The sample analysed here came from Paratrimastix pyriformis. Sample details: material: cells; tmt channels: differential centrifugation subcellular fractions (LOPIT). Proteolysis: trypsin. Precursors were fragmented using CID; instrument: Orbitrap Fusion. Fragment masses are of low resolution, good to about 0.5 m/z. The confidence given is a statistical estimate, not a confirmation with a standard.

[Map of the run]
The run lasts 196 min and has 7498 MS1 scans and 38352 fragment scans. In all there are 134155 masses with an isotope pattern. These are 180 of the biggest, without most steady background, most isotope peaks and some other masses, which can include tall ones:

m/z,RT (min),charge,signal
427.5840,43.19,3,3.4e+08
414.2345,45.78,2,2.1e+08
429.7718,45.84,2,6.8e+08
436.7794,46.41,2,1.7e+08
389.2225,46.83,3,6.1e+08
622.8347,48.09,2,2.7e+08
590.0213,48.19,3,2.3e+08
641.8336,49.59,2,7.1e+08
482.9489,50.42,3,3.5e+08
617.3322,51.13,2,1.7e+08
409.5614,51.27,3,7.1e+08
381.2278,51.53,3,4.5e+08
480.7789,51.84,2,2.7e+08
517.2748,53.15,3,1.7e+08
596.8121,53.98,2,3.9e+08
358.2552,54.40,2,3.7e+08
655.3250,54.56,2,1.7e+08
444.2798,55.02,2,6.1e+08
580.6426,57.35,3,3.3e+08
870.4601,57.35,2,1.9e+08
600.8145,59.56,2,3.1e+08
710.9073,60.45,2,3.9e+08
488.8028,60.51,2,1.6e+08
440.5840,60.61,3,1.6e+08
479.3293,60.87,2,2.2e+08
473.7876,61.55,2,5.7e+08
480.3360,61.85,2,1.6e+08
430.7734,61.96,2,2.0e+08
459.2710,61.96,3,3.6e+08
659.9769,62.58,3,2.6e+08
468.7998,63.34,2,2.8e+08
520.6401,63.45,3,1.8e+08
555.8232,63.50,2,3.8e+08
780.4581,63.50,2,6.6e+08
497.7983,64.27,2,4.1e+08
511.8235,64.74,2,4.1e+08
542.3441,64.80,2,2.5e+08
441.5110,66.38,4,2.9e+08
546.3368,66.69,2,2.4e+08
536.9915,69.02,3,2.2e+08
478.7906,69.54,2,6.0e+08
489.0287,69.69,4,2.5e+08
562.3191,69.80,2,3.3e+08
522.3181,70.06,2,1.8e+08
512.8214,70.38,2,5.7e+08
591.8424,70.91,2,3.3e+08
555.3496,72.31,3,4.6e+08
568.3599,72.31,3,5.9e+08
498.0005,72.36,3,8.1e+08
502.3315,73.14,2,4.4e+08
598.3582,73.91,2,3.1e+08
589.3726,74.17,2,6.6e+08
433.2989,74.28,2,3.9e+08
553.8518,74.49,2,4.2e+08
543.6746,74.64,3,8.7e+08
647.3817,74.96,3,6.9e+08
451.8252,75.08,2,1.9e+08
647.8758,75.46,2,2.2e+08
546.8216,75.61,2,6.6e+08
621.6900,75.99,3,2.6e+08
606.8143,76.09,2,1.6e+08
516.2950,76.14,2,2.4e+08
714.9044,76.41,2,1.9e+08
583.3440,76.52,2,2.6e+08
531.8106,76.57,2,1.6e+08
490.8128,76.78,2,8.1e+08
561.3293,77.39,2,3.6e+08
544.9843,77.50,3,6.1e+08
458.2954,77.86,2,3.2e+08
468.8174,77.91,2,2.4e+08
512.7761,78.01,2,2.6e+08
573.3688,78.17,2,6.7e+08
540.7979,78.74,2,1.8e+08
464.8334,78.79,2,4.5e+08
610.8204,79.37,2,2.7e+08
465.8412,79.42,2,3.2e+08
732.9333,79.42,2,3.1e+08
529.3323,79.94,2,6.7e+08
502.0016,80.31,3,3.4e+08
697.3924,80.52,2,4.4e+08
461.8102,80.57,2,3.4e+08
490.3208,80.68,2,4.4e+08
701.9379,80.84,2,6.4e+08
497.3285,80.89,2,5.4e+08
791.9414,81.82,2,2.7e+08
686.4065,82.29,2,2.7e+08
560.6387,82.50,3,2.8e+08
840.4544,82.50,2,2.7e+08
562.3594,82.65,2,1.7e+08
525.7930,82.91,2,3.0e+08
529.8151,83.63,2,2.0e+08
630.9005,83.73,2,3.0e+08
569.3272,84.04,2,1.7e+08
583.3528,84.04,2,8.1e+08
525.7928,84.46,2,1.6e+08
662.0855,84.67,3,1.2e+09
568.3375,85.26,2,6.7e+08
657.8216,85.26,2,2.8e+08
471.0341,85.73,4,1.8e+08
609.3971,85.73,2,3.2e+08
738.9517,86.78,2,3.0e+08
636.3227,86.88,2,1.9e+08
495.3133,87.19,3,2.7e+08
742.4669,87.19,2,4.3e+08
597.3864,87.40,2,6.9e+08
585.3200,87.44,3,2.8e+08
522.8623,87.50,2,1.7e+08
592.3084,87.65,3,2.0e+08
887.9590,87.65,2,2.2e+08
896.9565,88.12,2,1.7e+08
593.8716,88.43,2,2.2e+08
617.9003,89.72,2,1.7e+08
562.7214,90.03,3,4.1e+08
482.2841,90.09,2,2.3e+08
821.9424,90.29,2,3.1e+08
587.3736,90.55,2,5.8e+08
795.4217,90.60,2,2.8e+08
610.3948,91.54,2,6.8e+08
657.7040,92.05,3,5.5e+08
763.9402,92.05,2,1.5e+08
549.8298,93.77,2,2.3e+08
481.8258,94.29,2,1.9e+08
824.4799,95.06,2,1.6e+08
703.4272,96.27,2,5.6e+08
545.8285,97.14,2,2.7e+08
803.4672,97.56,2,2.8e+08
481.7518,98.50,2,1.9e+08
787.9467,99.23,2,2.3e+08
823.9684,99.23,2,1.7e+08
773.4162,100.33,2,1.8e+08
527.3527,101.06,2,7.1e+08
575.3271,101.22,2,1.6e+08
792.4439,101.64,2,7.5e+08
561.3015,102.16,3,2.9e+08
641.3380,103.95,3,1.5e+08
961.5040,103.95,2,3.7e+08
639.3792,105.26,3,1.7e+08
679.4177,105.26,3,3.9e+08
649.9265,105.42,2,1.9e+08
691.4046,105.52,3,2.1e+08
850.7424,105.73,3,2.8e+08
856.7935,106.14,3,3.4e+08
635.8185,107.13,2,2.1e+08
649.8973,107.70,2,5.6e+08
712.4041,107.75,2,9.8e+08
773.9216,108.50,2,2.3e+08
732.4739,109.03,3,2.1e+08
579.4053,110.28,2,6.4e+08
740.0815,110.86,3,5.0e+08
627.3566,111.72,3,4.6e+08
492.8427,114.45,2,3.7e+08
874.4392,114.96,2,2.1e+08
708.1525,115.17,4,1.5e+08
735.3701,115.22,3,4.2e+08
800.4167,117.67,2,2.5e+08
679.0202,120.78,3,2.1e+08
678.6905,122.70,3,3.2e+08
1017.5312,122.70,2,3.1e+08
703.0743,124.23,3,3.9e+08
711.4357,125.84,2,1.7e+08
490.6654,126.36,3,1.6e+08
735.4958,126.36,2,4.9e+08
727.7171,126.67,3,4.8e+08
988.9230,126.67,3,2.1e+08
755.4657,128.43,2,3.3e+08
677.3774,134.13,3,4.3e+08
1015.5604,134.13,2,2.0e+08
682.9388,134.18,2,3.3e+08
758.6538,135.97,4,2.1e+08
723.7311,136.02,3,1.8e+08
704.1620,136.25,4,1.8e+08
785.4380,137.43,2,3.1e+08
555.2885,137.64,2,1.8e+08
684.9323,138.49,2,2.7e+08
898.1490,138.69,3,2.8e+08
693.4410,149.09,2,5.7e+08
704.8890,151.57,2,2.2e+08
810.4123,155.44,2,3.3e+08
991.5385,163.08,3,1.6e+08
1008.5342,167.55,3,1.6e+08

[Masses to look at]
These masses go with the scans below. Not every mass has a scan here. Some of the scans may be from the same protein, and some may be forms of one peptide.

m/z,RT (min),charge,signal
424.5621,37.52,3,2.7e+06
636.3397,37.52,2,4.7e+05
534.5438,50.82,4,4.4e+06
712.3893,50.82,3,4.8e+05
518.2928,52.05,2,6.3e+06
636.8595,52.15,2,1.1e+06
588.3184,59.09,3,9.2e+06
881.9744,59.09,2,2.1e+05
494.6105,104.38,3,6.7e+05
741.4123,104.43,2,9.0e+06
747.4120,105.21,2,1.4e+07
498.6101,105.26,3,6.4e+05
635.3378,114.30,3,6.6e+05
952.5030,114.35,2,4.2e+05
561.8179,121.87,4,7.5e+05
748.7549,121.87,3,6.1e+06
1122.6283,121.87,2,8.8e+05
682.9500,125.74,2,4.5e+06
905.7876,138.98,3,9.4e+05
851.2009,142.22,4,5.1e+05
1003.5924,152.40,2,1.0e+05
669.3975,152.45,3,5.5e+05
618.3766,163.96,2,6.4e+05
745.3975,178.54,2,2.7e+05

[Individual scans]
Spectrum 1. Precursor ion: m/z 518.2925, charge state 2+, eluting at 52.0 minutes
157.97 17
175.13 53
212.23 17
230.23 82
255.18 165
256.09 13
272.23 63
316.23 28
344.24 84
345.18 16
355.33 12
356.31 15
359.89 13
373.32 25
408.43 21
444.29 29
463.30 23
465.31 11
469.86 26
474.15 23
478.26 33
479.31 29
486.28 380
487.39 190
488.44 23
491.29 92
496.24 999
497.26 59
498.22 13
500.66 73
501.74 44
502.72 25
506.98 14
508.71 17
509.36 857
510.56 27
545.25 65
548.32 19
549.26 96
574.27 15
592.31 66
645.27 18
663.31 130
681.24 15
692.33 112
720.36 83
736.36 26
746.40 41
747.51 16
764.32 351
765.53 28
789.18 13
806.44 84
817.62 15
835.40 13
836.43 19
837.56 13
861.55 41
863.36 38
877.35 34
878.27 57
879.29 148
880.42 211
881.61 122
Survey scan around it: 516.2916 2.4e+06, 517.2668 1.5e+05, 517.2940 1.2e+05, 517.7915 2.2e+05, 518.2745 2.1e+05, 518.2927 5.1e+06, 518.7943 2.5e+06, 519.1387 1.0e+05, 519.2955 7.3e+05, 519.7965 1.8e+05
Explained peaks: 175.13 = y1 +R | 272.23 = y2 +P | 373.32 = y3 +T | 444.29 = y4 +A | 545.25 = y5 +T | 692.33 = y6 +F | 344.24 = b1 +[TMT6plex]-N | 491.29 = b2 +F | 592.31 = b3 +T | 663.31 = b4 +A | 764.32 = b5 +T | 861.55 = b6 +P | 255.18 = y2-NH3 | 474.15 = b2-NH3 | 746.40 = b5-H2O | 316.23 = a1 | 463.30 = a2 | 736.36 = a5 | 509.36 = precursor-H2O++ | 747.51 = b5-H2O 13C
Possible sequences:
#1 [TMT6plex]-NFTATPR (confidence 99%)

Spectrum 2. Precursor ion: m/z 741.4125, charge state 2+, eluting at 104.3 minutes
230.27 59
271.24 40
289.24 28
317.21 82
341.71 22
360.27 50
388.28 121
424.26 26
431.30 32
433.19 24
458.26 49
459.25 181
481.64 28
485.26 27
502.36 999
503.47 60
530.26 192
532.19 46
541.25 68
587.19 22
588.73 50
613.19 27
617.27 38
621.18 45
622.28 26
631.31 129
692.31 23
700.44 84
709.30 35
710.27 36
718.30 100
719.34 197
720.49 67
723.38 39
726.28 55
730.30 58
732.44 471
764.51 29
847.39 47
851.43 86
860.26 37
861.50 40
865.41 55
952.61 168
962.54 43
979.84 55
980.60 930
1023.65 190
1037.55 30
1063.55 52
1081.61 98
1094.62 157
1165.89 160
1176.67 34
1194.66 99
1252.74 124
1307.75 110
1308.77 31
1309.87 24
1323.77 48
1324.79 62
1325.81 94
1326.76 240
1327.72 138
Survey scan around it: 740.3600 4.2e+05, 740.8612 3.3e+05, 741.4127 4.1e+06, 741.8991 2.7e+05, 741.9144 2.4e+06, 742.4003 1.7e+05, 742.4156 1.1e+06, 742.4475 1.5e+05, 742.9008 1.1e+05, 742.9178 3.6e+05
Explained peaks: 502.36 = y4 | 617.27 = y5 +D | 764.51 = y6 +F | 851.43 = y7 +S | 952.61 = y8 +T | 1023.65 = y9 +A | 1094.62 = y10 +A | 1165.89 = y11 +A | 317.21 = b1 +[TMT6plex]-S | 388.28 = b2 +A | 459.25 = b3 +A | 530.26 = b4 +A | 631.31 = b5 +T | 718.30 = b6 +S | 865.41 = b7 +F | 980.60 = b8 +D | 1081.61 = b9 +T | 1194.66 = b10 +L | 1307.75 = b11 +L | 271.24 = y2-NH3 | 485.26 = y4-NH3 | 700.44 = b6-H2O | 847.39 = b7-H2O | 962.54 = b8-H2O | 1063.55 = b9-H2O | 1176.67 = b10-H2O | 289.24 = a1 | 360.27 = a2 | 431.30 = a3 | 732.44 = precursor-H2O++ | 503.47 = y4 13C | 1308.77 = b11 13C
Possible sequences:
#1 [TMT6plex]-SAAATSFDTLLR (confidence 99%)

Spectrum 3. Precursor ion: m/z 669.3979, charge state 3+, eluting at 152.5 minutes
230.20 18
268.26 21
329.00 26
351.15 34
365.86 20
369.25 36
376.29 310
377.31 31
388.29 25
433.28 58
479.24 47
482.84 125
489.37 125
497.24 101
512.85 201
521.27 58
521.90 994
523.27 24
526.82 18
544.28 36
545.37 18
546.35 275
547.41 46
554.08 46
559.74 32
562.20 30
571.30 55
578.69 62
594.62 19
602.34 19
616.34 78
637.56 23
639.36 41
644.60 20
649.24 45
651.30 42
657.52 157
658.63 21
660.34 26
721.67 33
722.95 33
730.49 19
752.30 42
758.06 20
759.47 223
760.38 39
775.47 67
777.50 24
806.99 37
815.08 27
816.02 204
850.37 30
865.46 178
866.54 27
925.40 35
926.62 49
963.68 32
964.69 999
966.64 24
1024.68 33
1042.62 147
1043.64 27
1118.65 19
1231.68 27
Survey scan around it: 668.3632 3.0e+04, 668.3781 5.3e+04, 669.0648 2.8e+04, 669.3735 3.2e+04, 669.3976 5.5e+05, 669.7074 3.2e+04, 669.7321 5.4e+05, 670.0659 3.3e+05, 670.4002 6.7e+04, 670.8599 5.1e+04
Explained peaks: 376.29 = y1 +K[TMT6plex] | 489.37 = y2 +L | 546.35 = y3 +G | 775.47 = y5 +TQ | 388.29 = y5++ | 1042.62 = y8 +PGL | 521.90 = y8++ | 571.30 = y9++ +V | 639.36 = b3 +[TMT6plex]-YMD | 752.30 = b4 +L | 865.46 = b5 +L | 964.69 = b6 +V | 482.84 = b6++ | 1118.65 = b8 +PG | 1231.68 = b9 +L | 616.34 = b9++ | 759.47 = b12++ +TQG | 816.02 = b13++ +L | 512.85 = y8-H2O++ | 657.52 = y4-NH3 or b10-H2O++ | 377.31 = y1 13C | 547.41 = y3 13C | 866.54 = b5 13C
Possible sequences:
#1 [TMT6plex]-YMDLLVPGLTQGLK[TMT6plex] (confidence 99%)

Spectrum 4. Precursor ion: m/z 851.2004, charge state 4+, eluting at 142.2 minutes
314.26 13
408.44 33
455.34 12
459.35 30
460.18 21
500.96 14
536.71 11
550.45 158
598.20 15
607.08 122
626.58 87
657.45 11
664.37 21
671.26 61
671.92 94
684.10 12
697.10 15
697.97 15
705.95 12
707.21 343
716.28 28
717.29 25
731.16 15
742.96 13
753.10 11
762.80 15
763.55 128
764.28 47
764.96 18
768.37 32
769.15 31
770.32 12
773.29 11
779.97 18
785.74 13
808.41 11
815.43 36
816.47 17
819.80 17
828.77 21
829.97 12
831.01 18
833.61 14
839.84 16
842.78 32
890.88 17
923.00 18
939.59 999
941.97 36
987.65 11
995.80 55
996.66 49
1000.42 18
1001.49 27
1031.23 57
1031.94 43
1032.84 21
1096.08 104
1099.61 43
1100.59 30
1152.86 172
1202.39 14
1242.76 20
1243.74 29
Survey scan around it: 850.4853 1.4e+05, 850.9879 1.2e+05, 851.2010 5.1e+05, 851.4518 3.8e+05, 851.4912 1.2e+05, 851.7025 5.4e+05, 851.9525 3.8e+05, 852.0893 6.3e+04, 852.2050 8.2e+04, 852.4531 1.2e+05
Explained peaks: 626.58 = y13+++ | 995.80 = y14++ +I | 1031.23 = y15++ +A | 716.28 = b5 | 815.43 = b6 +V | 1099.61 = b9 +GQV | 550.45 = b9++ | 607.08 = b10++ +I | 707.21 = b12++ +EA | 763.55 = b13++ +I | 816.47 = b6 13C | 1100.59 = b9 13C
Possible sequences:
#1 [TMT6plex]-AGWTAVGQVIEAIPK[TMT6plex]PMQC[Carbamidomethyl]EC[Carbamidomethyl]VETLR (confidence 90%)

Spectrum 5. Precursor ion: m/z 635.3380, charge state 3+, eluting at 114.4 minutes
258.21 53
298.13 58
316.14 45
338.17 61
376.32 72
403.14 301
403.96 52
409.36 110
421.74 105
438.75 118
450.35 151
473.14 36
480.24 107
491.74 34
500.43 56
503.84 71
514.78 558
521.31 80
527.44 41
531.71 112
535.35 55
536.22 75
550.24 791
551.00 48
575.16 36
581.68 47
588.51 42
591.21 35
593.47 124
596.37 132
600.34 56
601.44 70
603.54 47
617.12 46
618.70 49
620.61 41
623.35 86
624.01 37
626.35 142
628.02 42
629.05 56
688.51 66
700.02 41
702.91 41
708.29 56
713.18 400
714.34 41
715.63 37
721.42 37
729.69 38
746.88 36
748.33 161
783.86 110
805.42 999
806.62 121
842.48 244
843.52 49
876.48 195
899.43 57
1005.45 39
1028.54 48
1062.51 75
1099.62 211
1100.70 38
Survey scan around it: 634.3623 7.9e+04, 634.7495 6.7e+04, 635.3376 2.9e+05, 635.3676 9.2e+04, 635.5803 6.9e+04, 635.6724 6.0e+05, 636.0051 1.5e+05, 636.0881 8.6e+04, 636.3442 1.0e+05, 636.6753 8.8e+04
Explained peaks: 338.17 = y2 +YR | 409.36 = y3 +A | 480.24 = y4 +A | 593.47 = y5 +L | 708.29 = y6 +D | 805.42 = y7 +P | 403.14 = y7++ | 876.48 = y8 +A | 438.75 = y8++ | 1005.45 = y9 +E | 1062.51 = y10 +G | 531.71 = y10++ | 596.37 = y11++ +E | 600.34 = b4 | 842.48 = b6 +IE | 421.74 = b6++ | 899.43 = b7 +G | 450.35 = b7++ | 1028.54 = b8 +E | 514.78 = b8++ | 1099.62 = b9 +A | 550.24 = b9++ | 713.18 = b12++ +PDL | 748.33 = b13++ +A | 783.86 = b14++ +A | 806.62 = y7 13C | 843.52 = b6 13C | 1100.70 = b9 13C
Possible sequences:
#1 [TMT6plex]-ALEGIEGEAPDLAAYR (confidence 99%)

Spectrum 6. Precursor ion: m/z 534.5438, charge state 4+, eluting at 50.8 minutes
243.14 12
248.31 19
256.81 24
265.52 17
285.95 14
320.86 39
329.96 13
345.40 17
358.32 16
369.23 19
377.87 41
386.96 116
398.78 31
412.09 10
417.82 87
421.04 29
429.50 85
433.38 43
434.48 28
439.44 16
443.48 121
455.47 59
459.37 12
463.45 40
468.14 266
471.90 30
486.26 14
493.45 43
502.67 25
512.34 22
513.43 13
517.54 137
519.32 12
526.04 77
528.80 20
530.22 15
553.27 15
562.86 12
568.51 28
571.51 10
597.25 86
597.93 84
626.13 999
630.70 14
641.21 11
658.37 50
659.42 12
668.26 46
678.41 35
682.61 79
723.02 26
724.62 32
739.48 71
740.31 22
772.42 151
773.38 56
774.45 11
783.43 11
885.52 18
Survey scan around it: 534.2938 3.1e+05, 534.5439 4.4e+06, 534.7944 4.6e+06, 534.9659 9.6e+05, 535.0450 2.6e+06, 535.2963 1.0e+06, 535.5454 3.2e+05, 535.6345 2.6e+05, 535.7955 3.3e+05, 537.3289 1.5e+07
Explained peaks: 433.38 = y2 +GK[TMT6plex] | 468.14 = y7++ | 517.54 = y8++ +V | 597.25 = y9++ +C[Carbamidomethyl] | 626.13 = y10++ +G | 417.82 = y10+++ | 682.61 = y11++ +I | 429.50 = b2 +[TMT6plex]-QA | 658.37 = b4 +TQ | 772.42 = b5 +N | 386.96 = b5++ | 443.48 = b6++ +I | 512.34 = b3-H2O | 659.42 = b4 13C | 773.38 = b5 13C
Possible sequences:
#1 [TMT6plex]-QATQNIGC[Carbamidomethyl]VGHVAHGK[TMT6plex] (confidence 99%)

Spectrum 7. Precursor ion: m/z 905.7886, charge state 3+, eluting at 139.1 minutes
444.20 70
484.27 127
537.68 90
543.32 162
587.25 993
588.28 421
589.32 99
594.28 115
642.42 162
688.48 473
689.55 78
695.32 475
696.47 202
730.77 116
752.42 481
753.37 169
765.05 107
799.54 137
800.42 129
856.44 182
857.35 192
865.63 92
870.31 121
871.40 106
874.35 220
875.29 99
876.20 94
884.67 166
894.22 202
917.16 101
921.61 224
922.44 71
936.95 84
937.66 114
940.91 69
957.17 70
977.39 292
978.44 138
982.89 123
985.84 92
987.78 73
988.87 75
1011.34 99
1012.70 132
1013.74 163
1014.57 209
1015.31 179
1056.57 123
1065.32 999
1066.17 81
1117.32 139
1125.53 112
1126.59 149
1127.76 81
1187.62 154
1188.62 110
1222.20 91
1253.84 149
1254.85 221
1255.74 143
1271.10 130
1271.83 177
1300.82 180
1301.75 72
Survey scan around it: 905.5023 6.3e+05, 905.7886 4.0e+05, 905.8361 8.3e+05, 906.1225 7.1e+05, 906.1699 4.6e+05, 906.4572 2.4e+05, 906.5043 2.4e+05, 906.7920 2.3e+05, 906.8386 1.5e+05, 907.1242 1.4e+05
Explained peaks: 484.27 = y4 | 695.32 = y6 +PN | 752.42 = y7 +G | 865.63 = y8 +L | 1126.59 = y10 +TC[Carbamidomethyl] | 765.05 = y13++ +LC[Carbamidomethyl]E | 1065.32 = y18++ | 587.25 = b4 | 977.39 = b7 +ENF | 1187.62 = b9 +PI | 730.77 = b11++ +LC[Carbamidomethyl] | 982.89 = b15++ | 1271.10 = b21++ | 588.28 = b4 13C | 696.47 = y6 13C | 753.37 = y7 13C | 978.44 = b7 13C | 1127.76 = y10 13C | 1188.62 = b9 13C
Possible sequences:
#1 [TMT6plex]-QGDGENFPILC[Carbamidomethyl]ETC[Carbamidomethyl]LGPNPLVR (confidence 90%)

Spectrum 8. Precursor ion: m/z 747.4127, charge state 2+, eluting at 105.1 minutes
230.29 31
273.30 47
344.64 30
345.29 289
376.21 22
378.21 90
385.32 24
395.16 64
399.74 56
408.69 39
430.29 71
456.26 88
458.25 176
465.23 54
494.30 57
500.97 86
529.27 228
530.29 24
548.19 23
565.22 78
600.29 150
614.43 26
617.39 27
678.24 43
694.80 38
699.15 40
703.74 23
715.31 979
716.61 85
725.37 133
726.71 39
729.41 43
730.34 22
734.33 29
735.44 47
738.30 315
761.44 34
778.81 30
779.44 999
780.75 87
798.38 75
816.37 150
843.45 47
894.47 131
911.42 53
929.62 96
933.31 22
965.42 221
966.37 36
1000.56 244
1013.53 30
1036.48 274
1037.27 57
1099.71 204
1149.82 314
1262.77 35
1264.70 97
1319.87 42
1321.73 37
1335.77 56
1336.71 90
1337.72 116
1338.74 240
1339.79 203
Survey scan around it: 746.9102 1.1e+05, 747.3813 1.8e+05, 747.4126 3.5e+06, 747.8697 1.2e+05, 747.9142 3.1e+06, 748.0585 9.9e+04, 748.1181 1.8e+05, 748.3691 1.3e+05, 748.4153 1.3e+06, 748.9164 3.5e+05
Explained peaks: 395.16 = y3 +YGR | 494.30 = y4 +V | 565.22 = y5 +A | 779.44 = y7 +TL | 894.47 = y8 +D | 965.42 = y9 +A | 1036.48 = y10 +A | 1149.82 = y11 +L | 345.29 = b1 +[TMT6plex]-D | 458.25 = b2 +L | 529.27 = b3 +A | 600.29 = b4 +A | 715.31 = b5 +D | 816.37 = b6 +T | 929.62 = b7 +L | 1000.56 = b8 +A | 1099.71 = b9 +V | 1262.77 = b10 +Y | 378.21 = y3-NH3 | 548.19 = y5-NH3 | 761.44 = y7-H2O | 798.38 = b6-H2O | 911.42 = b7-H2O | 430.29 = a2 | 738.30 = precursor-H2O++ | 530.29 = b3 13C | 966.37 = y9 13C
Possible sequences:
#1 [TMT6plex]-DLAADTLAVYGR (confidence 99%)

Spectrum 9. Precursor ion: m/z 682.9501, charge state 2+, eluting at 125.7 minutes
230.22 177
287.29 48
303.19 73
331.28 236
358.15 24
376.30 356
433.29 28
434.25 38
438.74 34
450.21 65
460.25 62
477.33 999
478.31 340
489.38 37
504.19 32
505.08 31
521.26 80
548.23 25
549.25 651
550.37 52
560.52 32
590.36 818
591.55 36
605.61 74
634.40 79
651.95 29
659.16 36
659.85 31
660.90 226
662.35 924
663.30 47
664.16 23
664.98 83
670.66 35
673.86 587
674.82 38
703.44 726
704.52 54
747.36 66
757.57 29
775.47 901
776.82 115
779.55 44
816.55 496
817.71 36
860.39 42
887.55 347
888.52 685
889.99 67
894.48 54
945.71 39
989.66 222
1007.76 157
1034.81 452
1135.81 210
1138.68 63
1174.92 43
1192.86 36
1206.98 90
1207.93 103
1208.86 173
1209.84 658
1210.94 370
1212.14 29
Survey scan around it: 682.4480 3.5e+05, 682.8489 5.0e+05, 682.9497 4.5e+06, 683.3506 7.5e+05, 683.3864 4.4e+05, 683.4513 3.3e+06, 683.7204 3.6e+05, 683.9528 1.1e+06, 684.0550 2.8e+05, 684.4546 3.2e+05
Explained peaks: 376.30 = y1 +K[TMT6plex] | 477.33 = y2 +T | 590.36 = y3 +I | 703.44 = y4 +L | 816.55 = y5 +L | 887.55 = y6 +A | 1034.81 = y7 +F | 331.28 = b1 +[TMT6plex]-T | 549.25 = b3 +FA | 662.35 = b4 +L | 775.47 = b5 +L | 888.52 = b6 +I | 989.66 = b7 +T | 358.15 = y1-H2O | 757.57 = b5-H2O | 303.19 = a1 | 450.21 = a2 | 521.26 = a3 | 634.40 = a4 | 673.86 = precursor-H2O++ | 550.37 = b3 13C | 591.55 = y3 13C | 663.30 = b4 13C | 704.52 = y4 13C | 817.71 = y5 13C
Possible sequences:
#1 [TMT6plex]-TFALLITK[TMT6plex] (confidence 99%)

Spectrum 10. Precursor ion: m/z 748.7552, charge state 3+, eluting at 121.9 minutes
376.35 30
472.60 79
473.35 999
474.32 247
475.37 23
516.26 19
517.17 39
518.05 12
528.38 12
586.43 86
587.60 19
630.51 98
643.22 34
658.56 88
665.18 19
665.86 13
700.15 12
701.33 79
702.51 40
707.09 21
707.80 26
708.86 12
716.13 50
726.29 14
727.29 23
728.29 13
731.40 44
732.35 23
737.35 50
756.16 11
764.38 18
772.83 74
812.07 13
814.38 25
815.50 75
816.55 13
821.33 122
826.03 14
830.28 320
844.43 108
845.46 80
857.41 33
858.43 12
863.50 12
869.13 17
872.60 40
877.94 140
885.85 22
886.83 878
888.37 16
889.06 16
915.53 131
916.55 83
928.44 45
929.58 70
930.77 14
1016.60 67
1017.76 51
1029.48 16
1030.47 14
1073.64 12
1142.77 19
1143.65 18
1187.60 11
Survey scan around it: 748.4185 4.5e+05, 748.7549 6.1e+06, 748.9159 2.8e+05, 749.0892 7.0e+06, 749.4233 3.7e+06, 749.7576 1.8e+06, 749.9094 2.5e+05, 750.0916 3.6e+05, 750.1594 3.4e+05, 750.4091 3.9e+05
Explained peaks: 376.35 = y1 +K[TMT6plex] | 473.35 = y2 +P | 586.43 = y3 +I | 929.58 = y6 +DLD | 517.17 = b3 +[TMT6plex]-DTA | 630.51 = b4 +L | 731.40 = b5 +T | 844.43 = b6 +L | 915.53 = b7 +A | 1016.60 = b8 +T | 1073.64 = b9 +G | 658.56 = b11++ +NQ | 716.13 = b12++ +D | 830.28 = b14++ +LD | 886.83 = b15++ +I | 821.33 = b14-H2O++ or b14-NH3++ | 877.94 = b15-H2O++ or b15-NH3++ | 474.32 = y2 13C | 518.05 = b3 13C | 587.60 = y3 13C | 732.35 = b5 13C | 916.55 = b7 13C | 930.77 = y6 13C | 1017.76 = b8 13C
Possible sequences:
#1 [TMT6plex]-DTALTLATGNQDLDIPK[TMT6plex] (confidence 99%)

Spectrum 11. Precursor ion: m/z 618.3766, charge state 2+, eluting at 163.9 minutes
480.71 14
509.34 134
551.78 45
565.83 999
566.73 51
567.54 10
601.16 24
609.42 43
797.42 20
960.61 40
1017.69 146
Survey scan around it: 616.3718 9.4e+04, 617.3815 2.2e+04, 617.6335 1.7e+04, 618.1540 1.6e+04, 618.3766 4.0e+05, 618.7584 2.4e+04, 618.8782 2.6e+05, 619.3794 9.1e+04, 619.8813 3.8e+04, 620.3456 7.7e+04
Explained peaks: 797.42 = b5 | 960.61 = b6 +Y | 1017.69 = b7 +G | 609.42 = precursor-H2O++
Possible sequences:
#1 [TMT6plex]-ILVELYGIS (confidence 90%)

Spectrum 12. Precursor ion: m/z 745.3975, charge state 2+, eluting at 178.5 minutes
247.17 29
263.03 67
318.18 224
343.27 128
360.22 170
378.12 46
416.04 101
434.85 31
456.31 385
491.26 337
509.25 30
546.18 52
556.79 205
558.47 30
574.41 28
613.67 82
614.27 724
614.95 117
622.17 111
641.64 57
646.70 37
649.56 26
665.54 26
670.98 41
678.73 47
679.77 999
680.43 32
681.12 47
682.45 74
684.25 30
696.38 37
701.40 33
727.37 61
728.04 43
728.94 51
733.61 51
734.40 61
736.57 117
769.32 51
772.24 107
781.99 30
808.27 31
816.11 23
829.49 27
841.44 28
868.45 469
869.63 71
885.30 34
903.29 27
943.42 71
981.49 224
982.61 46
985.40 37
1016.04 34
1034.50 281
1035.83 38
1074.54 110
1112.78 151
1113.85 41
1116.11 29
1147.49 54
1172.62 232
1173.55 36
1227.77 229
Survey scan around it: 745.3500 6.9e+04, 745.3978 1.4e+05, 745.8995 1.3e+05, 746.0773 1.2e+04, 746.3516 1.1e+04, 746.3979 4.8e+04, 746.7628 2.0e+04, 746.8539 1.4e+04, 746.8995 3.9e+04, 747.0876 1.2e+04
Explained peaks: 263.03 = y2 +ML | 378.12 = y3 +D | 509.25 = y4 +M | 622.17 = y5 +L | 808.27 = y7 +GE | 1034.50 = y9 +PE | 1147.49 = y10 +L | 343.27 = b1 +[TMT6plex]-I | 456.31 = b2 +L | 682.45 = b4 +PE | 868.45 = b6 +GE | 981.49 = b7 +L | 1112.78 = b8 +M | 1227.77 = b9 +D | 360.22 = y3-H2O | 491.26 = y4-H2O | 736.57 = precursor-H2O++ | 869.63 = b6 13C | 982.61 = b7 13C | 1113.85 = b8 13C
Possible sequences:
#1 [TMT6plex]-ILPEGELMDML (confidence 99%)

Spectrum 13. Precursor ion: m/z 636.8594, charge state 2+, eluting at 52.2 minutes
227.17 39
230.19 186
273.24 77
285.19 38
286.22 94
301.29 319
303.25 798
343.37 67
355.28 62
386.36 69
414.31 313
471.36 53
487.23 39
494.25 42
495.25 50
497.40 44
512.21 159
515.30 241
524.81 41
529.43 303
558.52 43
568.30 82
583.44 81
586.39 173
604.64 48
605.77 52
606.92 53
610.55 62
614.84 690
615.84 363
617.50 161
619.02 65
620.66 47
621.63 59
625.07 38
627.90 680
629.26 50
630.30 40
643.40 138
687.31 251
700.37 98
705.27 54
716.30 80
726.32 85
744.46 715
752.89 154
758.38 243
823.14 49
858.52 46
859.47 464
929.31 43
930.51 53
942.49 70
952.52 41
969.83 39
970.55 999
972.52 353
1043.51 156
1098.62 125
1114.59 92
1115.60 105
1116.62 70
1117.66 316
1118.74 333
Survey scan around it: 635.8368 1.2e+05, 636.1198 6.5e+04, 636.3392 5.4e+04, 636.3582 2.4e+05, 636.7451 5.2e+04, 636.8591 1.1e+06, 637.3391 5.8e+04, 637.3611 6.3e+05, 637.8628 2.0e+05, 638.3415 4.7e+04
Explained peaks: 303.25 = y2 +QR | 529.43 = y4 +PE | 687.31 = y6 +GT | 758.38 = y7 +A | 859.47 = y8 +T | 972.52 = y9 +L | 301.29 = b1 +[TMT6plex]-A | 414.31 = b2 +L | 515.30 = b3 +T | 586.39 = b4 +A | 643.40 = b5 +G | 744.46 = b6 +T | 970.55 = b8 +PE | 1098.62 = b9 +Q | 285.19 = y2-H2O | 286.22 = y2-NH3 | 512.21 = y4-NH3 | 497.40 = b3-H2O | 568.30 = b4-H2O | 952.52 = b8-H2O | 273.24 = a1 | 386.36 = a2 | 558.52 = a4 | 627.90 = precursor-H2O++
Possible sequences:
#1 [TMT6plex]-ALTAGTPEQR (confidence 99%)

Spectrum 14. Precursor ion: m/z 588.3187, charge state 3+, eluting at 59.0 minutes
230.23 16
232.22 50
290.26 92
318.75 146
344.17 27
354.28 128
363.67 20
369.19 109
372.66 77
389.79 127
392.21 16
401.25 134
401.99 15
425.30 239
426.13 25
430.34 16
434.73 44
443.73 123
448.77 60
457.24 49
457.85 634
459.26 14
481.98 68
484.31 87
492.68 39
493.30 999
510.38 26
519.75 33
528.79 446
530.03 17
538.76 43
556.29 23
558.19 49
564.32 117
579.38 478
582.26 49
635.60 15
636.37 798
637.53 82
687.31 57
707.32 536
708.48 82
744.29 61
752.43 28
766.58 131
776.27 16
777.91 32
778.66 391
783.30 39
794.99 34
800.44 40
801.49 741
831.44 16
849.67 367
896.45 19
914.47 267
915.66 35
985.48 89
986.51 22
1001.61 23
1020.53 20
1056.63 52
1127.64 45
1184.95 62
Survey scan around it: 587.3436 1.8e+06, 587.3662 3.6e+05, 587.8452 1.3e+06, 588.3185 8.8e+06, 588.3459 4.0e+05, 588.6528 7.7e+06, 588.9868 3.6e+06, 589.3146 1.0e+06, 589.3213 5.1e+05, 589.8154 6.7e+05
Explained peaks: 232.22 = y2 +GR | 369.19 = y3 +H | 579.38 = y5 +PL | 290.26 = y5++ | 636.37 = y6 +G | 318.75 = y6++ | 707.32 = y7 +A | 354.28 = y7++ | 389.79 = y8++ +A | 849.67 = y9 +A | 425.30 = y9++ | 481.98 = y10++ +I | 510.38 = y11++ +G | 538.76 = y12++ +G | 558.19 = b3 +[TMT6plex]-AEQ | 687.31 = b4 +E | 744.29 = b5 +G | 801.49 = b6 +G | 401.25 = b6++ | 914.47 = b7 +I | 457.85 = b7++ | 985.48 = b8 +A | 493.30 = b8++ | 1056.63 = b9 +A | 528.79 = b9++ | 1127.64 = b10 +A | 564.32 = b10++ | 766.58 = b14++ | 794.99 = b15++ +G | 783.30 = b6-H2O | 484.31 = b8-H2O++ | 519.75 = b9-H2O++ | 637.53 = y6 13C | 708.48 = y7 13C | 915.66 = b7 13C | 986.51 = b8 13C
Possible sequences:
#1 [TMT6plex]-AEQEGGIAAAGPLHGR (confidence 99%)

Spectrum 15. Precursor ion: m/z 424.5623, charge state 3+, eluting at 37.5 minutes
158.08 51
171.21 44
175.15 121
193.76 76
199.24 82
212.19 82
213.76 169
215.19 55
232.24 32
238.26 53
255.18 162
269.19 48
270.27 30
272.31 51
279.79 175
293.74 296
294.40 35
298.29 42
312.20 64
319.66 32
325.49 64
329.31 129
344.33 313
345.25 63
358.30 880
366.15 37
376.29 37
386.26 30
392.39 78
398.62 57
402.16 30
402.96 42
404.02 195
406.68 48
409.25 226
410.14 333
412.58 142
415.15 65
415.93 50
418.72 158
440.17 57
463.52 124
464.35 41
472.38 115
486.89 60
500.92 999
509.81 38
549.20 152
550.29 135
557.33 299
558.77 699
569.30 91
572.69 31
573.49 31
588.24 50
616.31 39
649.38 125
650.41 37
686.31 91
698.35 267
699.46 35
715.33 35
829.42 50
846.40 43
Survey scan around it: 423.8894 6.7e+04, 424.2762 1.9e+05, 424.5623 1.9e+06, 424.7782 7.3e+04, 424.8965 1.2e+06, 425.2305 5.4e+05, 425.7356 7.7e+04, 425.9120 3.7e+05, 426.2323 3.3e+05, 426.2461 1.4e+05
Explained peaks: 175.15 = y1 +R | 272.31 = y2 +P | 329.31 = y3 +G | 213.76 = y4++ +P | 557.33 = y5 +M | 686.31 = y6 +E | 386.26 = b1 +[TMT6plex]-R | 293.74 = b3++ +AE | 715.33 = b4 +E | 846.40 = b5 +M | 472.38 = b6++ +P | 500.92 = b7++ +G | 549.20 = b8++ +P | 255.18 = y2-NH3 | 312.20 = y3-NH3 | 409.25 = y4-NH3 | 569.30 = b3-NH3 | 463.52 = b6-H2O++ | 358.30 = a1 or b4++ | 418.72 = precursor-H2O+++
Possible sequences:
#1 [TMT6plex]-RAEEMPGPR (confidence 99%)

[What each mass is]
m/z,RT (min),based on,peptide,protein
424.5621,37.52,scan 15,[TMT6plex]-RAEEMPGPR,Pre-mRNA-splicing factor RBM22 (A0ABQ8UN12)
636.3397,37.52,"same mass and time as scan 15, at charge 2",[TMT6plex]-RAEEMPGPR,Pre-mRNA-splicing factor RBM22 (A0ABQ8UN12)
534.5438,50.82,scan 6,[TMT6plex]-QATQNIGC[Carbamidomethyl]VGHVAHGK[TMT6plex],protein-synthesizing GTPase (A0ABQ8UPN2)
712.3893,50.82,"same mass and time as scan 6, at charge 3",[TMT6plex]-QATQNIGC[Carbamidomethyl]VGHVAHGK[TMT6plex],protein-synthesizing GTPase (A0ABQ8UPN2)
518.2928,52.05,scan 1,[TMT6plex]-NFTATPR,protein-synthesizing GTPase (A0ABQ8UPN2)
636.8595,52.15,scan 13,[TMT6plex]-ALTAGTPEQR,Stalled ribosome sensor GCN1-like HEAT repeats region domain-containing protein (A0ABQ8UUW6)
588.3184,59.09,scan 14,[TMT6plex]-AEQEGGIAAAGPLHGR,Pre-mRNA-splicing factor RBM22 (A0ABQ8UN12)
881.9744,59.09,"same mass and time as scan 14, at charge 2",[TMT6plex]-AEQEGGIAAAGPLHGR,Pre-mRNA-splicing factor RBM22 (A0ABQ8UN12)
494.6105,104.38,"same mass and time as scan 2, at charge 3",[TMT6plex]-SAAATSFDTLLR,Stalled ribosome sensor GCN1-like HEAT repeats region domain-containing protein (A0ABQ8UUW6)
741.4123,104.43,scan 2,[TMT6plex]-SAAATSFDTLLR,Stalled ribosome sensor GCN1-like HEAT repeats region domain-containing protein (A0ABQ8UUW6)
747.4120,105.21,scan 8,[TMT6plex]-DLAADTLAVYGR,Stalled ribosome sensor GCN1-like HEAT repeats region domain-containing protein (A0ABQ8UUW6)
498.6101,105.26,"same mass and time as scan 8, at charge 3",[TMT6plex]-DLAADTLAVYGR,Stalled ribosome sensor GCN1-like HEAT repeats region domain-containing protein (A0ABQ8UUW6)
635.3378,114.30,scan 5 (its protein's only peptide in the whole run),[TMT6plex]-ALEGIEGEAPDLAAYR,Heatr6 protein (A0ABQ8UNM1) (rests on one peptide)
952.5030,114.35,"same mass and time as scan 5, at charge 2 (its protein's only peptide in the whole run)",[TMT6plex]-ALEGIEGEAPDLAAYR,Heatr6 protein (A0ABQ8UNM1) (rests on one peptide)
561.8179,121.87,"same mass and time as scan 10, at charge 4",[TMT6plex]-DTALTLATGNQDLDIPK[TMT6plex],Pre-mRNA-splicing factor RBM22 (A0ABQ8UN12)
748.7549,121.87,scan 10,[TMT6plex]-DTALTLATGNQDLDIPK[TMT6plex],Pre-mRNA-splicing factor RBM22 (A0ABQ8UN12)
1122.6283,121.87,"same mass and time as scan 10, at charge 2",[TMT6plex]-DTALTLATGNQDLDIPK[TMT6plex],Pre-mRNA-splicing factor RBM22 (A0ABQ8UN12)
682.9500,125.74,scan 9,[TMT6plex]-TFALLITK[TMT6plex],Stalled ribosome sensor GCN1-like HEAT repeats region domain-containing protein (A0ABQ8UUW6)
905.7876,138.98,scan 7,[TMT6plex]-QGDGENFPILC[Carbamidomethyl]ETC[Carbamidomethyl]LGPNPLVR,Pre-mRNA-splicing factor RBM22 (A0ABQ8UN12)
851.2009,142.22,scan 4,[TMT6plex]-AGWTAVGQVIEAIPK[TMT6plex]PMQC[Carbamidomethyl]EC[Carbamidomethyl]VETLR,Stalled ribosome sensor GCN1-like HEAT repeats region domain-containing protein (A0ABQ8UUW6)
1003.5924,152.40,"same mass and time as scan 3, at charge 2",[TMT6plex]-YMDLLVPGLTQGLK[TMT6plex],Stalled ribosome sensor GCN1-like HEAT repeats region domain-containing protein (A0ABQ8UUW6)
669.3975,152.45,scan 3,[TMT6plex]-YMDLLVPGLTQGLK[TMT6plex],Stalled ribosome sensor GCN1-like HEAT repeats region domain-containing protein (A0ABQ8UUW6)
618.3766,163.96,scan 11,[TMT6plex]-ILVELYGIS,Stalled ribosome sensor GCN1-like HEAT repeats region domain-containing protein (A0ABQ8UUW6)
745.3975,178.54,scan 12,[TMT6plex]-ILPEGELMDML,Stalled ribosome sensor GCN1-like HEAT repeats region domain-containing protein (A0ABQ8UUW6)

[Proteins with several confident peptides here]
- Scans 1 and 6: 2 peptides of protein-synthesizing GTPase (PAPYR_2584, A0ABQ8UPN2). These scans cover residues 69-84 and 279-285 of its 483 residues.
- Scans 2, 3, 4, 8, 9, 11, 12 and 13: 8 peptides of Stalled ribosome sensor GCN1-like HEAT repeats region domain-containing protein (PAPYR_2126, A0ABQ8UUW6). These scans cover residues 65-73, 330-341, 511-536, 584-593, 642-649, 769-791 and 963-976 of its 1049 residues.
- Scans 7, 10, 14 and 15: 4 peptides of Pre-mRNA-splicing factor RBM22 (PAPYR_4879, A0ABQ8UN12). These scans cover residues 4-25, 88-104, 120-135 and 209-217 of its 474 residues.